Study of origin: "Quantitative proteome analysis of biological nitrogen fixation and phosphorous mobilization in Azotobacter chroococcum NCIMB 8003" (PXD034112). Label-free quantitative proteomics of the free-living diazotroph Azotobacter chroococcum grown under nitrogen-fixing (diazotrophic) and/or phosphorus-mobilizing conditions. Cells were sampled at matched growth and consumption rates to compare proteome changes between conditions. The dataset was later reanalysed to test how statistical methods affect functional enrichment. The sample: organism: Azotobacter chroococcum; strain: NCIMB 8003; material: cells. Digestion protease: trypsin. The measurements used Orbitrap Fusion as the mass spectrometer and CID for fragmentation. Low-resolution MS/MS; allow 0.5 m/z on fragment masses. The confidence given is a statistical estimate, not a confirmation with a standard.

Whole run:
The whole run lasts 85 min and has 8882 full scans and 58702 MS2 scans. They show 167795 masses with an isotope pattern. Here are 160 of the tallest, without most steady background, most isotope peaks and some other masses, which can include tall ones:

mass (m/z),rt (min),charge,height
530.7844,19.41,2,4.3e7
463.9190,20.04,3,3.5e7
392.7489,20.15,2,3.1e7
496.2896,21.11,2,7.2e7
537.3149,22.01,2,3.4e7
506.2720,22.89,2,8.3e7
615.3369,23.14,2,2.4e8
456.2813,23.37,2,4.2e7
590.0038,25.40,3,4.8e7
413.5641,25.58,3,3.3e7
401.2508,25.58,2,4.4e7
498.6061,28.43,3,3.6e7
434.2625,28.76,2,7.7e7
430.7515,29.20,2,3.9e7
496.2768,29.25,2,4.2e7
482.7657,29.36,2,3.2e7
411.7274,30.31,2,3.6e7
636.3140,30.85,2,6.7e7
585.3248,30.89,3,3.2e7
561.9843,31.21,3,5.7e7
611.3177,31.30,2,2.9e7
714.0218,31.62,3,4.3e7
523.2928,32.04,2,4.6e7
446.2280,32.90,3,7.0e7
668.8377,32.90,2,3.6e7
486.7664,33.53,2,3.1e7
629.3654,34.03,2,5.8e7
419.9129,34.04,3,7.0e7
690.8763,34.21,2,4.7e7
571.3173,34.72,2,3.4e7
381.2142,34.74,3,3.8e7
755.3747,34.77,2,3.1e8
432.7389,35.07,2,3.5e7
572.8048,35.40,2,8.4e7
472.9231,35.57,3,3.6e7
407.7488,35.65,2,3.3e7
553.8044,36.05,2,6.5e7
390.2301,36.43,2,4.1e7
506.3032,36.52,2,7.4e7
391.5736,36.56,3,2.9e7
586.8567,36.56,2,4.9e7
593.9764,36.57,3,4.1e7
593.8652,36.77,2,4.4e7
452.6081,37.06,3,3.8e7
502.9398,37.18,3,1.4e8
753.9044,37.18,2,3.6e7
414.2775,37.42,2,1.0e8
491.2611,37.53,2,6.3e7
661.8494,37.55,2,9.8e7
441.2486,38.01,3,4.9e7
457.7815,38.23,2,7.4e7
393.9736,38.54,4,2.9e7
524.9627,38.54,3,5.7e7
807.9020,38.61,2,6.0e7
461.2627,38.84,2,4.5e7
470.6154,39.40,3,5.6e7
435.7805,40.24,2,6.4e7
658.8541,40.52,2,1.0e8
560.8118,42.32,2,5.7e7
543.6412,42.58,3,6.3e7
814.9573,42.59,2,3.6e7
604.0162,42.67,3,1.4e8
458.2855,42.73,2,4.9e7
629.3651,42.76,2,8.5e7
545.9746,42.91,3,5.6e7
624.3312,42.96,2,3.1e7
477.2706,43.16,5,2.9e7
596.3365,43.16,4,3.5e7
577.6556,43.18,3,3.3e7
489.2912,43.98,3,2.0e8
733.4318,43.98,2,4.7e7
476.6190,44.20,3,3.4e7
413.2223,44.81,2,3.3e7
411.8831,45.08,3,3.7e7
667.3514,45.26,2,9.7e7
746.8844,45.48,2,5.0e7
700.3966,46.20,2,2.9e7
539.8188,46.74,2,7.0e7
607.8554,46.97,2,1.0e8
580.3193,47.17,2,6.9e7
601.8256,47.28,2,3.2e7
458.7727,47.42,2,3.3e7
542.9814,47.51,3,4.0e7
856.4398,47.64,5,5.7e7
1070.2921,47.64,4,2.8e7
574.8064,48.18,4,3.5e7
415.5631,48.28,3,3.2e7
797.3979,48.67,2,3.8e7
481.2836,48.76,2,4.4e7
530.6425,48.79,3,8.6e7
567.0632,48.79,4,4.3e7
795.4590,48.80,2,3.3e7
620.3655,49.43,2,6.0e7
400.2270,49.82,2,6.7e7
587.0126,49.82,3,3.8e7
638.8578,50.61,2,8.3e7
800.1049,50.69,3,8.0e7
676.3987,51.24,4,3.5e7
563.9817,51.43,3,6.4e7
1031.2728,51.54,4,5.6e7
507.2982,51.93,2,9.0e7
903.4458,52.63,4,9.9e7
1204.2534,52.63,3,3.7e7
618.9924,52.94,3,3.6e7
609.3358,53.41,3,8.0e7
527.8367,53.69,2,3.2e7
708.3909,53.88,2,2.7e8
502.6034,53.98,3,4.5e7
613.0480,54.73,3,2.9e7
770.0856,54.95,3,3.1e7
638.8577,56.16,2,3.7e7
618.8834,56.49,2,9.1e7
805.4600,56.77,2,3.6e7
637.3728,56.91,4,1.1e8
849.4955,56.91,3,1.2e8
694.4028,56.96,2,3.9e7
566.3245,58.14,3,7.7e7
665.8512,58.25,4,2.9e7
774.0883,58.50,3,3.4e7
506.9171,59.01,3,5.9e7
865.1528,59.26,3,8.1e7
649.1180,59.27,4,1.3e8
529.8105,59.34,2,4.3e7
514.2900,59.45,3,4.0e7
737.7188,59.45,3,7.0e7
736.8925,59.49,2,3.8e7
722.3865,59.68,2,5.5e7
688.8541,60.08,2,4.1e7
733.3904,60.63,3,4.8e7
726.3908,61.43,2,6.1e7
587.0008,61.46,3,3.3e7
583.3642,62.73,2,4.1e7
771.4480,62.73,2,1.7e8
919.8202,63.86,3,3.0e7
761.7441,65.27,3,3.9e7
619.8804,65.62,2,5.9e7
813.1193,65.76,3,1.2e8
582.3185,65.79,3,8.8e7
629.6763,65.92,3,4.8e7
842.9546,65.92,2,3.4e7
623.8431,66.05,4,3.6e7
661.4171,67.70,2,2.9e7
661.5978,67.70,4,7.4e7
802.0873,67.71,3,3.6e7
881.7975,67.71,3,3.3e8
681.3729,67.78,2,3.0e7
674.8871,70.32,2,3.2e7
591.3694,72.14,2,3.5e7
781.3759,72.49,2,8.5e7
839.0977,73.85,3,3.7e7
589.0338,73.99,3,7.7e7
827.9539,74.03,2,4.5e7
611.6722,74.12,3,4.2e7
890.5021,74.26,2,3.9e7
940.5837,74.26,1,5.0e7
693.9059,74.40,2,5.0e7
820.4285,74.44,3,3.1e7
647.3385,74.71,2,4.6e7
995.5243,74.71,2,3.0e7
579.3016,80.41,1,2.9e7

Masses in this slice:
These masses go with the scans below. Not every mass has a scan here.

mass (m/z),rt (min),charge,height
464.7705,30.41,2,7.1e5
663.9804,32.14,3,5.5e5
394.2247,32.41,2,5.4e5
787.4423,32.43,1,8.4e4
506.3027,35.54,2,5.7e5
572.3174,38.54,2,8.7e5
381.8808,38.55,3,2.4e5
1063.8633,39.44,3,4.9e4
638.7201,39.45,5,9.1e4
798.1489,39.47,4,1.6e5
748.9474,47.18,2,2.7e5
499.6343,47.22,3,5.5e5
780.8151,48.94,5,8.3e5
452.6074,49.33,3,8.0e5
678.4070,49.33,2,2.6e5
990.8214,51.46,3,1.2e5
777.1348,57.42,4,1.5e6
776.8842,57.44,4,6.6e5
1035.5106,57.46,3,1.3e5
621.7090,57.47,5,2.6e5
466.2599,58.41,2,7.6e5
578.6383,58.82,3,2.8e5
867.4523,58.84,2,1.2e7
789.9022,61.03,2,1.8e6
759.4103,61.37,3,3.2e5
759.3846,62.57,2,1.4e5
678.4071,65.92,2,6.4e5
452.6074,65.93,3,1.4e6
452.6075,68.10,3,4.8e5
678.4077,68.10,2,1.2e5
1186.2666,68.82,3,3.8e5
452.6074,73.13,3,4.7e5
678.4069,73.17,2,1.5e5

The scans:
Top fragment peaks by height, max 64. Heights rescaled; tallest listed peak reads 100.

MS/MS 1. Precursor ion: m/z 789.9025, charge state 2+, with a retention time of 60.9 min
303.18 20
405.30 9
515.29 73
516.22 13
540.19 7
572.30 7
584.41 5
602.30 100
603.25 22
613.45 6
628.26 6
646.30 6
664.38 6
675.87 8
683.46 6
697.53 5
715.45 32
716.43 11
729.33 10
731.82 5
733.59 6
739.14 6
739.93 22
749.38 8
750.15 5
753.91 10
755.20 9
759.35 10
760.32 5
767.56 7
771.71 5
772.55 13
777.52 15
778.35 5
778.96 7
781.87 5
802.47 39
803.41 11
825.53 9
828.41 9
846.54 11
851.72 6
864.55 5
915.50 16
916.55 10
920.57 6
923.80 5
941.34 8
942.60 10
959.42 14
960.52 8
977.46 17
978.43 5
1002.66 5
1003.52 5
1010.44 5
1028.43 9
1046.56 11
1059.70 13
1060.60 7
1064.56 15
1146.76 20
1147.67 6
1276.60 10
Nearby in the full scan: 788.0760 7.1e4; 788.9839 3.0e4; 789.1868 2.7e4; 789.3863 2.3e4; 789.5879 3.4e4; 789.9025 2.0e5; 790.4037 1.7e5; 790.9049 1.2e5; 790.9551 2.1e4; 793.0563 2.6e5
Possible peptides:
#1 IDGFSGSLSLSPDQR (0.99)
Peak annotations:
mz,ion
602.30,y5
515.29,y4
802.47,y7
715.45,y6
603.25,y5 iso1
303.18,y2
977.46,b10
915.50,y8
777.52,b8
1064.56,b11
959.42,b10-H2O
1059.70,y10
516.22,y4 iso1
716.43,y6 iso1
1046.56,b11-H2O
803.41,y7 iso1
916.55,y8 iso1
759.35,b8-H2O
1276.60,b13
405.30,a4
749.38,a8
675.87,y13^2
1060.60,y10 iso1
664.38,b7
733.59,y14^2
646.30,b7-H2O
760.32,b8-H2O iso1
1002.66,y9
778.35,b8 iso1
978.43,b10 iso1
864.55,b9

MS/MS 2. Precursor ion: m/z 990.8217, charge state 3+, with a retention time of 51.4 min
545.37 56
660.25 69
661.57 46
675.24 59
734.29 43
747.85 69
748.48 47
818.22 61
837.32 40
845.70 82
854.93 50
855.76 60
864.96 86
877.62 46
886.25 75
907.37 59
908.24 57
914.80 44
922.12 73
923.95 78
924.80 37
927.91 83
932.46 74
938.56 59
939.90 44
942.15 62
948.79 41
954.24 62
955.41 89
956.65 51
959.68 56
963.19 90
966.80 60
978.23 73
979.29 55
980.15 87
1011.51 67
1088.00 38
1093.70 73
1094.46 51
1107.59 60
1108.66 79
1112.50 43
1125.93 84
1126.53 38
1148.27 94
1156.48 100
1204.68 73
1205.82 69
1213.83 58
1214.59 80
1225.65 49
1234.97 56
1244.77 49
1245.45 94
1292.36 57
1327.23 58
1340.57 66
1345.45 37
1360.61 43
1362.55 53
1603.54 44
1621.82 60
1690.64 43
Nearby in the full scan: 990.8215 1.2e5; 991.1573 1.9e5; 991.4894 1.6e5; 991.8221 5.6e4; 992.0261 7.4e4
Possible peptides:
#1 FGIANGHVETVHSYTNDQNLIDNFHK (0.90)
Peak annotations:
mz,ion
1156.48,b21^2
886.25,y7
922.12,b17^2
660.25,y5
1621.82,y13
675.24,b13^2
1327.23,y23^2
1213.83,b22^2
545.37,y4
1234.97,y21^2
854.93,y14^2
1088.00,y18^2

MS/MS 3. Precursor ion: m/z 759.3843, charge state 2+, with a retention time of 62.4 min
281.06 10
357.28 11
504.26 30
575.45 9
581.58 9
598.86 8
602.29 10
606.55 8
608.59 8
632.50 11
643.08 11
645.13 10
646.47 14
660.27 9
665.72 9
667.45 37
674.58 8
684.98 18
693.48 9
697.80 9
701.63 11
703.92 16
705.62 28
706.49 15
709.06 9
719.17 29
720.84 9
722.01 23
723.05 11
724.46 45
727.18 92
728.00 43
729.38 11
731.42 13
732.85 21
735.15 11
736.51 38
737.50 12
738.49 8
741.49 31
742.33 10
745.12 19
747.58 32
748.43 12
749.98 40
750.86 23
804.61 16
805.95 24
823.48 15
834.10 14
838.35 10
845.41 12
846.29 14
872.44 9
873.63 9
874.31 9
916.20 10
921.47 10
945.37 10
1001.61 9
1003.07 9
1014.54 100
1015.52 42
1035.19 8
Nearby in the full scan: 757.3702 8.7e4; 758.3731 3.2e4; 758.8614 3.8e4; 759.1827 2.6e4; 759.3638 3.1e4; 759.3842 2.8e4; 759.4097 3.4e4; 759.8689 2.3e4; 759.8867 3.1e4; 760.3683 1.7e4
Possible peptides:
#1 WGLM[+15.9949]PADESINIR (0.50)
#2 another sequence or form (0.50)
Peak annotations:
mz,ion
1014.54,y9
1015.52,y9 iso1
749.98,p-H2O^2
504.26,b4
846.29,y7
731.42,y6
357.28,b3
602.29,y5
916.20,b8

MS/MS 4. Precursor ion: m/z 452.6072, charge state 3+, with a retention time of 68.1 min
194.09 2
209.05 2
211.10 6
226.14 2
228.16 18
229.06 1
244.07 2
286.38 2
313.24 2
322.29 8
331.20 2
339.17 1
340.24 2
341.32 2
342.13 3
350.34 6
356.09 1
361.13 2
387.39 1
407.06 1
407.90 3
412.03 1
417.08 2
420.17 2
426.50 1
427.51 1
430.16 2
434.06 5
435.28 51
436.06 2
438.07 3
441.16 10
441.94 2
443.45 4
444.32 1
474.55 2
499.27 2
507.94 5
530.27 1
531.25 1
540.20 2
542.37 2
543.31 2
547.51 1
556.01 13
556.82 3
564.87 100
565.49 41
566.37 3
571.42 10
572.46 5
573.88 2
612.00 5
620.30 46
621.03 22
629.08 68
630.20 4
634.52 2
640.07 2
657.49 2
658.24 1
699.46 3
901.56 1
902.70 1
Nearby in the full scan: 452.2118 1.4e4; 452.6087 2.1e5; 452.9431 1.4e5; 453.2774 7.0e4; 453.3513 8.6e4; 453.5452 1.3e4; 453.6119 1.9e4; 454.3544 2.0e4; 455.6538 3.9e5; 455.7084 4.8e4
Possible peptides:
#1 VQNLSDKPLTLK (0.99)
Peak annotations:
mz,ion
564.87,y10^2
629.08,y11^2
228.16,b2
556.01,y10-H2O^2
571.42,y5
211.10,b2-NH3
350.34,y6^2
507.94,y9^2
572.46,y5 iso1
342.13,b3
407.90,y7^2
699.46,y6
657.49,b6
286.38,y5^2

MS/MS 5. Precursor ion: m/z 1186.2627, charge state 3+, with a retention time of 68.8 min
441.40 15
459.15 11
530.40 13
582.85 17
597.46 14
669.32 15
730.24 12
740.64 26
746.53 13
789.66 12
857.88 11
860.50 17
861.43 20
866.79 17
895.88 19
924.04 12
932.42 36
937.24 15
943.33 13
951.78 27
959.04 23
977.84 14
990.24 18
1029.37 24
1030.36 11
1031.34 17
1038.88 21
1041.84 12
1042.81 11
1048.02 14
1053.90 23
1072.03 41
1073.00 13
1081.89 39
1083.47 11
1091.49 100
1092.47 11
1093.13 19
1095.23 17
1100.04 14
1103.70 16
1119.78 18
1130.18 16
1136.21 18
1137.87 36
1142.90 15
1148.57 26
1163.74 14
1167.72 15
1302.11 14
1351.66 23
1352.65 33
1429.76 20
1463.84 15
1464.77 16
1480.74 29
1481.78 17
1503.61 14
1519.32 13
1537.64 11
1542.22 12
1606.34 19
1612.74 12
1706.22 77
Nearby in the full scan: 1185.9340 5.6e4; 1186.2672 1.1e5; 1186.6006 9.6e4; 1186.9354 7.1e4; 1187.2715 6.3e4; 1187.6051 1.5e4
Possible peptides:
#1 VIGVGGGGGNAVNHMAATNIEGVEFIC[+57.0215]AN[+0.9840]TDAQALK (0.70)
#2 VIGVGGGGGNAVNHMAATN[+0.9840]IEGVEFIC[+57.0215]ANTDAQALK (0.05)
#3 another sequence or form (0.25)
The doubt is over which residue is modified.
Peak annotations for the leading candidate:
mz,ion
1706.22,b35^2
932.42,y9
1352.65,y12
1480.74,y28^2
861.43,y8
895.88,b20^2
1167.72,b25-H2O^2
597.46,b8
1048.02,y19^2
530.40,y5
746.53,y7
1537.64,y30^2
1083.47,y20^2
459.15,y4

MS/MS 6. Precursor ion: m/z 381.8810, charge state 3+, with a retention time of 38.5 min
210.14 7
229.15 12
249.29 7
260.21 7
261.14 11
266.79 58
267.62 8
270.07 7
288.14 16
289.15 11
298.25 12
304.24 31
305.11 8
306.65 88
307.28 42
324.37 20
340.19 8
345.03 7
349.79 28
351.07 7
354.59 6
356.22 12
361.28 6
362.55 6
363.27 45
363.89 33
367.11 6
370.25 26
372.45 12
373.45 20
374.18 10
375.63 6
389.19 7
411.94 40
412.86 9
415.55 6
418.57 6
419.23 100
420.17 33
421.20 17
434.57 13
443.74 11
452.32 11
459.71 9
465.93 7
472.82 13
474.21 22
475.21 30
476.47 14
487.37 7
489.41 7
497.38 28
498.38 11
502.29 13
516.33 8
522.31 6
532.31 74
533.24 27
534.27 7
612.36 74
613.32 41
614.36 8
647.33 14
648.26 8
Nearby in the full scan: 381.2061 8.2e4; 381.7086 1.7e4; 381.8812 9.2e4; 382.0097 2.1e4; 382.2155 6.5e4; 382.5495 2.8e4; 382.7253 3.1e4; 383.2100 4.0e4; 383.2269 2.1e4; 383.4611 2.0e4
Possible peptides:
#1 RLNLDIDER (0.98)
Peak annotations:
mz,ion
419.23,y3
306.65,b5^2
612.36,b5
532.31,y4
266.79,y4^2
363.27,b6^2
411.94,b7-H2O^2
420.17,y3 iso1
304.24,y2
497.38,b4
533.24,y4 iso1
324.37,y5^2
476.47,b8-H2O^2
647.33,y5
356.22,a3
498.38,b4 iso1
249.29,b4^2
210.14,y3^2

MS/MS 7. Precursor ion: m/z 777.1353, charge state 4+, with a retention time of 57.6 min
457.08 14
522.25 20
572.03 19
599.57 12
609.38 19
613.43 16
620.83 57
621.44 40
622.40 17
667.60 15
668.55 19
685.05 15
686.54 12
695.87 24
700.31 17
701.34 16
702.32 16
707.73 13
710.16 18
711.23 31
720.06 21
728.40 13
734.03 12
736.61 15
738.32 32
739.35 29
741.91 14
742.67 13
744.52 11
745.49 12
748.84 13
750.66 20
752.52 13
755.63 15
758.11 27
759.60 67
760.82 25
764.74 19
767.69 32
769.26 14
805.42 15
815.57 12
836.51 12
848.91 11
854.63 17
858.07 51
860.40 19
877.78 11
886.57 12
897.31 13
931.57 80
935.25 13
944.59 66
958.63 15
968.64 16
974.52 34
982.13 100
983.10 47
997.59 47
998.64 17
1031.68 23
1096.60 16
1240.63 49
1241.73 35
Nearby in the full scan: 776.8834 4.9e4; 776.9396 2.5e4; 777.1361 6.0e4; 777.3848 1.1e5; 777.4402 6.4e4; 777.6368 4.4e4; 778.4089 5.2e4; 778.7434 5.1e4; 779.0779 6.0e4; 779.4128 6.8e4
Possible peptides:
#1 IAETEKYAHVTFFFSGGREEPFAGEER at M+1 (0.99)
Peak annotations:
mz,ion
982.13,y17^2
931.57,y16^2
858.07,y15^2
621.44,y16^3
974.52,y25^3
767.69,b20^3
711.23,y13^2
695.87,b12^2
1031.68,y18^2
522.25,b9^2
572.03,b10^2
854.63,y22^3
805.42,y7
886.57,b15^2

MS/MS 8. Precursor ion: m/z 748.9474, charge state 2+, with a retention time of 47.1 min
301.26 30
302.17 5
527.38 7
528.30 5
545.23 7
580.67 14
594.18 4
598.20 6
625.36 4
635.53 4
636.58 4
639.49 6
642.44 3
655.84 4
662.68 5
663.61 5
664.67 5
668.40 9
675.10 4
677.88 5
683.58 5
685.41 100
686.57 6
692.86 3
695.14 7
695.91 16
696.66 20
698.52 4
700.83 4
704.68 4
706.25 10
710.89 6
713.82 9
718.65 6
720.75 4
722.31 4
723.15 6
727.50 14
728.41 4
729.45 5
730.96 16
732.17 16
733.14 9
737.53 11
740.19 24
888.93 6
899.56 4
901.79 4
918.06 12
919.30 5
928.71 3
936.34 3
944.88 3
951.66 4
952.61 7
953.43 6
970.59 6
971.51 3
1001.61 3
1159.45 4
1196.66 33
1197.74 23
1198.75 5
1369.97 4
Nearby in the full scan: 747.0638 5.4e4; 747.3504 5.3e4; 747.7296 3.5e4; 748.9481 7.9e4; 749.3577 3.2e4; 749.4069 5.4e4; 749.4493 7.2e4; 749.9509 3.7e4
Possible peptides:
#1 KPTGTLVTGDLLPGK (0.90)
Peak annotations:
mz,ion
1196.66,b12
301.26,y3
740.19,p-H2O^2
1197.74,b12 iso1
952.61,b10-H2O
527.38,y5
970.59,b10
636.58,y13^2
625.36,y6-NH3
899.56,y9
971.51,b10 iso1
642.44,y6

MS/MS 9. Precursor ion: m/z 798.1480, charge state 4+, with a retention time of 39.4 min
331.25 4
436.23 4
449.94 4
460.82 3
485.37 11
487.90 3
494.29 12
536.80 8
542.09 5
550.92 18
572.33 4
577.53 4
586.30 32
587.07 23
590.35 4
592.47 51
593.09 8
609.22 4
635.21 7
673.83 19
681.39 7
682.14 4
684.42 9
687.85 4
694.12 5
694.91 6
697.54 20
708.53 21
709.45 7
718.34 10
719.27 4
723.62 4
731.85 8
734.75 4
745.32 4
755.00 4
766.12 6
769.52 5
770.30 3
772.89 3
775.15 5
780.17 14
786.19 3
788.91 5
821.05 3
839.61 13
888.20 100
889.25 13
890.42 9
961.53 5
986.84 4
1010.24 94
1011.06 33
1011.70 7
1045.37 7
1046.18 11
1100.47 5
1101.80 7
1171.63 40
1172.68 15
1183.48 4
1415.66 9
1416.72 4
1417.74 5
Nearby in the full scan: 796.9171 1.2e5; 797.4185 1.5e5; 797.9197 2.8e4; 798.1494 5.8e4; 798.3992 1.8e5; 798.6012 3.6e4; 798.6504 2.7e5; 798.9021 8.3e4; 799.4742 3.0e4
Possible peptides:
#1 VETHNHPTAIAPFPGASTGSGGEIRDEGATGR (0.90)
Peak annotations:
mz,ion
888.20,y19^2
1010.24,y21^2
592.47,y19^3
1171.63,b11
586.30,b11^2
708.53,b13^2
697.54,y22^3
673.83,y21^3
550.92,b10^2
1172.68,b11 iso1
839.61,y18^2
494.29,b9^2
485.37,b9-H2O^2
718.34,b6
1415.66,b13
731.85,y15^2
681.39,y14^2
1100.47,b10
961.53,y20^2
572.33,y6-H2O
1416.72,b13 iso1
590.35,y6
719.27,b6 iso1
487.90,y9^2
821.05,b16^2

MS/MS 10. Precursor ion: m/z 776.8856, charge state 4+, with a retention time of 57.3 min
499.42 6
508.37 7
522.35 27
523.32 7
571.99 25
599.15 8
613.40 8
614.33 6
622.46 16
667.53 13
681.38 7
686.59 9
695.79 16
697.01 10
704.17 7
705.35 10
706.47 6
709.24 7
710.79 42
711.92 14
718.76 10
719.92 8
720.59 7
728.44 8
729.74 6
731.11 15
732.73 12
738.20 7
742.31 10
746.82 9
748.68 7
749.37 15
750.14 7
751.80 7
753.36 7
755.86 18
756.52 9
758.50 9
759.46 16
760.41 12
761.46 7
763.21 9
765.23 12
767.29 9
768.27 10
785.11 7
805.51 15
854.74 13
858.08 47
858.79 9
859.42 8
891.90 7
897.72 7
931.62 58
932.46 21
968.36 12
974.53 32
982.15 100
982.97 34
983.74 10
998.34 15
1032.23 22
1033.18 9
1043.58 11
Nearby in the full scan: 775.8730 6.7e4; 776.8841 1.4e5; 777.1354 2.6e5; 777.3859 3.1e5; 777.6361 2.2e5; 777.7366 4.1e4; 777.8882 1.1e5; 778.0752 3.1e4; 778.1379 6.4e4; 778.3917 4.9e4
Possible peptides:
#1 IAETEKYAHVTFFFSGGREEPFAGEER (0.99)
Peak annotations:
mz,ion
982.15,y17^2
931.62,y16^2
858.08,y15^2
710.79,y13^2
974.53,y25^3
522.35,b9^2
571.99,b10^2
622.46,b11^2
805.51,y7
667.53,y12^2
1043.58,b9

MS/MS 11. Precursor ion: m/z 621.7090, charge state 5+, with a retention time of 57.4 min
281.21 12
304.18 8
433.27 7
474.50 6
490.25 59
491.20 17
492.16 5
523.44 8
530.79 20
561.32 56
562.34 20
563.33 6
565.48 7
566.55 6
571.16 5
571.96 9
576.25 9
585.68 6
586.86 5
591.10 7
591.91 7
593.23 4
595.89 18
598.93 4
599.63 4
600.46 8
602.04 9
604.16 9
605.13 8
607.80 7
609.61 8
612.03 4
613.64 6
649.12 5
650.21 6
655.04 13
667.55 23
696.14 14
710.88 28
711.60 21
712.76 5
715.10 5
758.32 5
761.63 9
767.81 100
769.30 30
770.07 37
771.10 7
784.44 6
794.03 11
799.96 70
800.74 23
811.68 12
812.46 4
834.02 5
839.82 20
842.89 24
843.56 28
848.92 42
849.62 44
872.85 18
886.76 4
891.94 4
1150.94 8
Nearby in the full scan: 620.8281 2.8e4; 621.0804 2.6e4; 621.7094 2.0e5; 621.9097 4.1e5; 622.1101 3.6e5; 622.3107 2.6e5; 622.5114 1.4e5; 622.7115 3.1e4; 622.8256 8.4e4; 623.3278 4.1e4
The same neutral mass as scan 10, in a different charge state and at about the same time. Shared peaks include scan 10's b10^2, y12^2 and y13^2.
Possible peptides:
#1 IAETEKYAHVTFFFSGGREEPFAGEER (0.90)
Peak annotations:
mz,ion
767.81,b20^3
799.96,b21^3
490.25,y4
561.32,y5
848.92,b22^3 or y15-H2O^2
769.30,b13^2
710.88,y13^2
842.89,b14^2
667.55,y12^2
562.34,y5 iso1
491.20,y4 iso1
696.14,b12^2
655.04,y17^3
281.21,y5^2
571.96,b10^2
304.18,y2
433.27,y3
784.44,y14^2

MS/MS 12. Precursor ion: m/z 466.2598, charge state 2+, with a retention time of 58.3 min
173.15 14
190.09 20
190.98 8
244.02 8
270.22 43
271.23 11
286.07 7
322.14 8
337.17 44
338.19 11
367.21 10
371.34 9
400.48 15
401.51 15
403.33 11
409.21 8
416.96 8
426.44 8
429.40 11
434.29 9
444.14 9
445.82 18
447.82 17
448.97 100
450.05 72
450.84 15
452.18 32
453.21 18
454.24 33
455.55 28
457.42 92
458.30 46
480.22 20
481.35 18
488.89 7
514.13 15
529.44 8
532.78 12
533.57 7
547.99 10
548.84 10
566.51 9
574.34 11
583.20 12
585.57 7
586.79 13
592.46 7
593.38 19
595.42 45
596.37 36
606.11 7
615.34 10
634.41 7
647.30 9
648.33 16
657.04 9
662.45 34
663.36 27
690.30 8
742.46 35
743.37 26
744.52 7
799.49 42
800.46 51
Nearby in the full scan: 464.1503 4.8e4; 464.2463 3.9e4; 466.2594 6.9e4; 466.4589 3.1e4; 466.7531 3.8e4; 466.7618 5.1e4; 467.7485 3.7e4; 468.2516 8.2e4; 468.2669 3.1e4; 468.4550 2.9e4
Possible peptides:
#1 RLPLDFGN (0.99)
Peak annotations:
mz,ion
457.42,p-H2O^2
595.42,b5
337.17,y3
270.22,b2
799.49,b7
742.46,b6
662.45,y6
452.18,y4
190.09,y2
367.21,b3

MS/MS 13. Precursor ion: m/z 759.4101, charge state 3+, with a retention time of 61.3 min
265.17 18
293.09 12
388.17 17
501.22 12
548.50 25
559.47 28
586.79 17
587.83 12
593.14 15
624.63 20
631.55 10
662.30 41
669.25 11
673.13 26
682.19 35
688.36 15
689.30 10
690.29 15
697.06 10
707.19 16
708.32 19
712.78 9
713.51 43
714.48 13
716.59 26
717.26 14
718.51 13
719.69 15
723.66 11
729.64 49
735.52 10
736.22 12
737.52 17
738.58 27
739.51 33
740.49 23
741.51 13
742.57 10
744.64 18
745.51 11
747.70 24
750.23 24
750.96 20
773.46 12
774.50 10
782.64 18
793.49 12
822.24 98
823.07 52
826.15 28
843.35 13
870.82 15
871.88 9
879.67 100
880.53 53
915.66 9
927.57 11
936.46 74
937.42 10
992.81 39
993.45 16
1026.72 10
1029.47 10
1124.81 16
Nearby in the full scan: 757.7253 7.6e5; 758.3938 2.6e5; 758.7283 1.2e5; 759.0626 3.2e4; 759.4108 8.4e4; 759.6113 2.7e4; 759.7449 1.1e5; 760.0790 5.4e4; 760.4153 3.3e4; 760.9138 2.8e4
Possible peptides:
#1 EYLIDGKLC[+57.0215]RWEGPLATVR (0.99)
Peak annotations:
mz,ion
879.67,y15^2
822.24,y14^2
936.46,y16^2
729.64,y12^2
713.51,y7
662.30,y17^3
992.81,y17^2
559.47,y5
673.13,y11^2
716.59,y18^3
548.50,y14^3
624.63,y16^3 or b10^2
265.17,a2
782.64,b12^2
388.17,b3-H2O
593.14,y10^2
714.48,y7 iso1
793.49,y13^2
293.09,b2
501.22,b4-H2O

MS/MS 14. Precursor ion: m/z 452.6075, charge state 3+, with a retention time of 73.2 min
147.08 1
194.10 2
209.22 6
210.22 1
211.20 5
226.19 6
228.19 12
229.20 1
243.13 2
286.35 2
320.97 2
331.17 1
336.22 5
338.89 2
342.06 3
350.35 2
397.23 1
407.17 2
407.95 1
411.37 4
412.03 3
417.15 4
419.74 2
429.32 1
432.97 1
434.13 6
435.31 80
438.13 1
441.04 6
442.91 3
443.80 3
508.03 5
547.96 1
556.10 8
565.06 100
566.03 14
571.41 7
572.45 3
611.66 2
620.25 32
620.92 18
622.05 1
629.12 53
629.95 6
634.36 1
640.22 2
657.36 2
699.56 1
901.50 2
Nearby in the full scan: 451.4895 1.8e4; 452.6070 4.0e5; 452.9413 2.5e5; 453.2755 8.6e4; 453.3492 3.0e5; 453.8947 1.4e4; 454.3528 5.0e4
Same precursor as scan 4, but 5 min later. Recurring here: scan 4's b3, b6, y5, y5^2, y6^2, y9^2, y10^2 and y11^2.
Possible peptides:
#1 VQNLSDKPLTLK (0.99)
Peak annotations:
mz,ion
565.06,y10^2
629.12,y11^2
228.19,b2
556.10,y10-H2O^2
571.41,y5
508.03,y9^2
211.20,b2-NH3
572.45,y5 iso1
342.06,b3
350.35,y6^2
286.35,y5^2
419.74,y11^3
657.36,b6

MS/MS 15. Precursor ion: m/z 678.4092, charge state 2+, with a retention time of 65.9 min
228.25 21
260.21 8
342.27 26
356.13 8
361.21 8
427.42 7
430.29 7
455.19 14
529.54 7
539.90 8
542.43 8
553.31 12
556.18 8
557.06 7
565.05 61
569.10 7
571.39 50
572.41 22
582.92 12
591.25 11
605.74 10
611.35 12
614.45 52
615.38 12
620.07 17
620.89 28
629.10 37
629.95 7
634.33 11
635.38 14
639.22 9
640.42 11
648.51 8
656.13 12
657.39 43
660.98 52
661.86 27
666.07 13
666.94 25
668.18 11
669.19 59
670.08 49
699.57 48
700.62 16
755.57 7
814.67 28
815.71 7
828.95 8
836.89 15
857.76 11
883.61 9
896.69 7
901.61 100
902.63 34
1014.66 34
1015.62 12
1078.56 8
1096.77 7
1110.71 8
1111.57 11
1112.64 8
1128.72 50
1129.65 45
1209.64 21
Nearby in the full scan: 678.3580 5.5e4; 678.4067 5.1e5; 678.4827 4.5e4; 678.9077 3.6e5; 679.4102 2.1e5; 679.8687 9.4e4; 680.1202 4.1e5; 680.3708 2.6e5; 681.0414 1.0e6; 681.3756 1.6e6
Same neutral mass as scan 14, at another charge, but 7 min earlier. Shared peaks include scan 14's b2, b3, b6, y5, y10^2 and y11^2.
Possible peptides:
#1 VQNLSDKPLTLK (0.99)
Peak annotations:
mz,ion
901.61,y8
565.05,y10^2
669.19,p-H2O^2
1128.72,y10
571.39,y5
699.57,y6
1129.65,y10 iso1
657.39,b6
629.10,y11^2
1014.66,y9
902.63,y8 iso1
814.67,y7
342.27,b3
572.41,y5 iso1
1209.64,b11
228.25,b2
620.07,y11-H2O^2
700.62,y6 iso1
455.19,b4
1015.62,y9 iso1
640.42,b6-NH3
883.61,y8-H2O
361.21,y3
1078.56,b10-H2O
260.21,y2
542.43,b5
1110.71,y10-H2O
1096.77,b10
815.71,y7 iso1
427.42,a4

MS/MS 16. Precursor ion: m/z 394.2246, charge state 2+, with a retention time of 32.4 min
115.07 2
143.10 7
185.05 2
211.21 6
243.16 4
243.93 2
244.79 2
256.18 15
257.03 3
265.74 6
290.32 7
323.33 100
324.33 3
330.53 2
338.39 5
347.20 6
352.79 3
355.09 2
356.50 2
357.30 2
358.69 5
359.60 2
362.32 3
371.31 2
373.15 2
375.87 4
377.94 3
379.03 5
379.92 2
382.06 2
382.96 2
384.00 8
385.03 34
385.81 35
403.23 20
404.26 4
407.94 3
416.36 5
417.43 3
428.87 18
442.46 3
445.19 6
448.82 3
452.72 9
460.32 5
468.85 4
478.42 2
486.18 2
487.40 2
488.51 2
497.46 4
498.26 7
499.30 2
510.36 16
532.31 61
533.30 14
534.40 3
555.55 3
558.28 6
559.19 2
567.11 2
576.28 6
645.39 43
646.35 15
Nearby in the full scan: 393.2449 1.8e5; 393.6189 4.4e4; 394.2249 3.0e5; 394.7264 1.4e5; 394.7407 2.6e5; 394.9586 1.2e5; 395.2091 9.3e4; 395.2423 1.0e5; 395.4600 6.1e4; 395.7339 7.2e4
Possible peptides:
#1 AAIEIDR (0.95)
Peak annotations:
mz,ion
323.33,y5^2
532.31,y4
645.39,y5
385.03,p-H2O^2
403.23,y3
256.18,b3
646.35,y5 iso1
533.30,y4 iso1
143.10,b2
498.26,b5
404.26,y3 iso1
499.30,b5 iso1

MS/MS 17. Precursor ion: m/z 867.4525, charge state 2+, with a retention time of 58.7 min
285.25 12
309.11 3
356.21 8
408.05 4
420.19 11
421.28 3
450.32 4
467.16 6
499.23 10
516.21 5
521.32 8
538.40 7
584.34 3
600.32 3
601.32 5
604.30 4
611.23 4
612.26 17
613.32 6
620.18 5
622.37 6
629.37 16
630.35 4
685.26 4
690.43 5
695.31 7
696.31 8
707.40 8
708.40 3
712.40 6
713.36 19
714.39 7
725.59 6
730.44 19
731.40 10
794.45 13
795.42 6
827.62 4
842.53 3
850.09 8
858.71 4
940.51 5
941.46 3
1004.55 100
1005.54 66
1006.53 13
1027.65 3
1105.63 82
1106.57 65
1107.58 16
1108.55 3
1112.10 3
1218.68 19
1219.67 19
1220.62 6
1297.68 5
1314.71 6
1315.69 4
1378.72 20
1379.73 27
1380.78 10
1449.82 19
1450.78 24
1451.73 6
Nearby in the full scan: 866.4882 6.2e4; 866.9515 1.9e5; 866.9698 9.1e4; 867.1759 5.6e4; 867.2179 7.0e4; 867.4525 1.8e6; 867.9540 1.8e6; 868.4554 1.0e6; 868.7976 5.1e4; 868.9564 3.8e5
Possible peptides:
#1 NGLAC[+57.0215]ITPLSSTVTDGK (0.99)
Peak annotations:
mz,ion
1004.55,y10
1105.63,y11
1005.54,y10 iso1
1106.57,y11 iso1
1378.72,y13
713.36,b7-NH3
1449.82,y14
1218.68,y12
730.44,b7
612.26,b6-NH3
629.37,b6
794.45,y8
285.25,b3
420.19,y4
731.40,b7 iso1
499.23,b5-NH3
356.21,b4
707.40,y7
714.39,b7-NH3 iso1
725.59,y14^2
795.42,y8 iso1
613.32,b6-NH3 iso1
712.40,b7-H2O
1314.71,b13
1297.68,b13-NH3
601.32,a6
940.51,b9
516.21,b5
630.35,b6 iso1
1315.69,b13 iso1
1027.65,b10
708.40,y7 iso1
941.46,b9 iso1
421.28,y4 iso1

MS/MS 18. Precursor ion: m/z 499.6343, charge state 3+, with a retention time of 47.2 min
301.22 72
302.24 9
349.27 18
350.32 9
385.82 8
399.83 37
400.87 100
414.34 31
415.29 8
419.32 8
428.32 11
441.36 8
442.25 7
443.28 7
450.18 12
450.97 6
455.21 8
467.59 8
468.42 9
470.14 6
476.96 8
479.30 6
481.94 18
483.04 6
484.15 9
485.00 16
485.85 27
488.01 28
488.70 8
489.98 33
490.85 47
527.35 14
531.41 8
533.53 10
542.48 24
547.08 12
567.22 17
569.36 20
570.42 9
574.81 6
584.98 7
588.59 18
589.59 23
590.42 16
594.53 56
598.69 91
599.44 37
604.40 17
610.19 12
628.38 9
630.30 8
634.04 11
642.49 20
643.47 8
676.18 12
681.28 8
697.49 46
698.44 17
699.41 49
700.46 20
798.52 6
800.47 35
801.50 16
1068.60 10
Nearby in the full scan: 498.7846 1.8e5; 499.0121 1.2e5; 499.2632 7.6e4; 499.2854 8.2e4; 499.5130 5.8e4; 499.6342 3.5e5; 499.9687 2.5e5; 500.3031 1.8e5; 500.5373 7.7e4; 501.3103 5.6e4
The same neutral mass as scan 8, at another charge and at about the same time. Recurring here: scan 8's y3, y5 and y6.
Possible peptides:
#1 KPTGTLVTGDLLPGK (0.99)
Peak annotations:
mz,ion
400.87,y8^2
598.69,b12^2
301.22,y3
699.41,y7
697.49,b7
399.83,b8^2
800.47,y8
414.34,y4
485.85,b10^2
542.48,b11^2
700.46,y7 iso1
642.49,y6
349.27,b7^2
698.44,b7 iso1
801.50,y8 iso1
527.35,y5
676.18,b14^2 or y14-H2O^2
450.18,y9^2
428.32,b9^2
533.53,b11-H2O^2
419.32,b9-H2O^2
415.29,y4 iso1
643.47,y6 iso1
476.96,b10-H2O^2
441.36,y9-H2O^2
798.52,b8

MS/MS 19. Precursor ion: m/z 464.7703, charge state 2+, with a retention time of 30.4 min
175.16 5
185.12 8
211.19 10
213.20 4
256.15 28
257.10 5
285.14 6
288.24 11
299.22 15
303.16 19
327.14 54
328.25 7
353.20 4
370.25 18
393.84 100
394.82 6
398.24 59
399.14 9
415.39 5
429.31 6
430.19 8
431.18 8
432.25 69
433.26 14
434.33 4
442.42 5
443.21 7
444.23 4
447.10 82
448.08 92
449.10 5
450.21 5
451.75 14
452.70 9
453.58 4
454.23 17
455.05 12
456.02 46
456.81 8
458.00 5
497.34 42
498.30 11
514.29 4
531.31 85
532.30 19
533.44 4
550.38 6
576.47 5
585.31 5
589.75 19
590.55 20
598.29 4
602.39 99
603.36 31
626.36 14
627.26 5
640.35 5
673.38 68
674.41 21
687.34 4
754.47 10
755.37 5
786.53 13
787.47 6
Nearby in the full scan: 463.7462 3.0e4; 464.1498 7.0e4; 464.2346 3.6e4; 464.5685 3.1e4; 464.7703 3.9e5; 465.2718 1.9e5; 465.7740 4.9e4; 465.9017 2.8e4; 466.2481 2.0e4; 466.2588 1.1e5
Possible peptides:
#1 AALAAVEQR (0.99)
Peak annotations:
mz,ion
393.84,y7^2
602.39,y5
531.31,y4
432.25,y3
673.38,y6
398.24,b5
327.14,b4
456.02,p-H2O^2
497.34,b6
603.36,y5 iso1
256.15,b3
674.41,y6 iso1
532.30,y4 iso1
303.16,y2
370.25,a5
299.22,a4
433.26,y3 iso1
626.36,b7
786.53,y7
498.30,b6 iso1
754.47,b8
399.14,b5 iso1
429.31,y8^2
787.47,y7 iso1
285.14,y2-H2O
175.16,y1
585.31,y5-NH3
755.37,b8 iso1
627.26,b7 iso1
514.29,y4-NH3

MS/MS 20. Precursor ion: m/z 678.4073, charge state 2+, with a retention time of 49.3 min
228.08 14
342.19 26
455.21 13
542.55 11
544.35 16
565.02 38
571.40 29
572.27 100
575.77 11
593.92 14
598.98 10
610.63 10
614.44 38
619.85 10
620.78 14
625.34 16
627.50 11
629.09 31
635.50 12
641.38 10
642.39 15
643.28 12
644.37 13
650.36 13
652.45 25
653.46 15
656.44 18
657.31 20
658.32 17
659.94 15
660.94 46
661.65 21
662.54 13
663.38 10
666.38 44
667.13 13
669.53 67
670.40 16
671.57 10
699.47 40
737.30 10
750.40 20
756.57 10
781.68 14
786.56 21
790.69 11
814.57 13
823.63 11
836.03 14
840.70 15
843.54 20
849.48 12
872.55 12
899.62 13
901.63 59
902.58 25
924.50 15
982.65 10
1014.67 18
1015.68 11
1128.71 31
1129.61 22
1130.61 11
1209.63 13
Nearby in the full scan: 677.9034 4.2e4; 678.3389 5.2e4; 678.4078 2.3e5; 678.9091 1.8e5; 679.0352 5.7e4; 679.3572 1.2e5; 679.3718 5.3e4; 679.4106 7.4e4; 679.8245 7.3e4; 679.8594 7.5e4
Same neutral mass as scan 4, at another charge, but 19 min earlier. Shared peaks include that scan's b2, b3, b6, y5, y6, y10^2 and y11^2.
Possible peptides:
#1 VQNLSDKPLTLK (0.99)
Peak annotations:
mz,ion
669.53,p-H2O^2
901.63,y8
699.47,y6
565.02,y10^2
629.09,y11^2
1128.71,y10
571.40,y5
342.19,b3
902.58,y8 iso1
1129.61,y10 iso1
657.31,b6
1014.67,y9
228.08,b2
1209.63,b11
814.57,y7
455.21,b4
1015.68,y9 iso1

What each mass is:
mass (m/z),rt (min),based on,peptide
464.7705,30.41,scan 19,AALAAVEQR
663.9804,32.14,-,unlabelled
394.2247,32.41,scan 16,AAIEIDR
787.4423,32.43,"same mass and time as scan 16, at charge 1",AAIEIDR
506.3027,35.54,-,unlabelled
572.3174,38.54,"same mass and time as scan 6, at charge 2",RLNLDIDER
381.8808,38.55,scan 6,RLNLDIDER
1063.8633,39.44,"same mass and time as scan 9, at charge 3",VETHNHPTAIAPFPGASTGSGGEIRDEGATGR
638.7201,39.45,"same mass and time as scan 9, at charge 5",VETHNHPTAIAPFPGASTGSGGEIRDEGATGR
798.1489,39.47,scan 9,VETHNHPTAIAPFPGASTGSGGEIRDEGATGR
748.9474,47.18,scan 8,KPTGTLVTGDLLPGK
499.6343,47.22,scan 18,KPTGTLVTGDLLPGK
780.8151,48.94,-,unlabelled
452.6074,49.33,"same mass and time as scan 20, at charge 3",VQNLSDKPLTLK
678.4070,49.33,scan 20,VQNLSDKPLTLK
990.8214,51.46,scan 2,FGIANGHVETVHSYTNDQNLIDNFHK
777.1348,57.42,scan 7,IAETEKYAHVTFFFSGGREEPFAGEER at M+1
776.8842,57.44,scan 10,IAETEKYAHVTFFFSGGREEPFAGEER
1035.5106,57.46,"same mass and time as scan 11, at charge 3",IAETEKYAHVTFFFSGGREEPFAGEER
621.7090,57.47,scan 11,IAETEKYAHVTFFFSGGREEPFAGEER
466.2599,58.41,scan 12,RLPLDFGN
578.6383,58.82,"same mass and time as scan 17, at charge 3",NGLAC[+57.0215]ITPLSSTVTDGK
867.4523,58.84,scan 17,NGLAC[+57.0215]ITPLSSTVTDGK
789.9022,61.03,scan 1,IDGFSGSLSLSPDQR
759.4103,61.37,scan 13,EYLIDGKLC[+57.0215]RWEGPLATVR
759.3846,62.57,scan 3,WGLM[+15.9949]PADESINIR (uncertain)
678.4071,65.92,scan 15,VQNLSDKPLTLK
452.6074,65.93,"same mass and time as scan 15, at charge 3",VQNLSDKPLTLK
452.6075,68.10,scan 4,VQNLSDKPLTLK
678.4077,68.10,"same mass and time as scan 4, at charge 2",VQNLSDKPLTLK
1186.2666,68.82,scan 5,VIGVGGGGGNAVNHMAATNIEGVEFIC[+57.0215]AN[+0.9840]TDAQALK (uncertain)
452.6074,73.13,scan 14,VQNLSDKPLTLK
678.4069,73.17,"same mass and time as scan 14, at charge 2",VQNLSDKPLTLK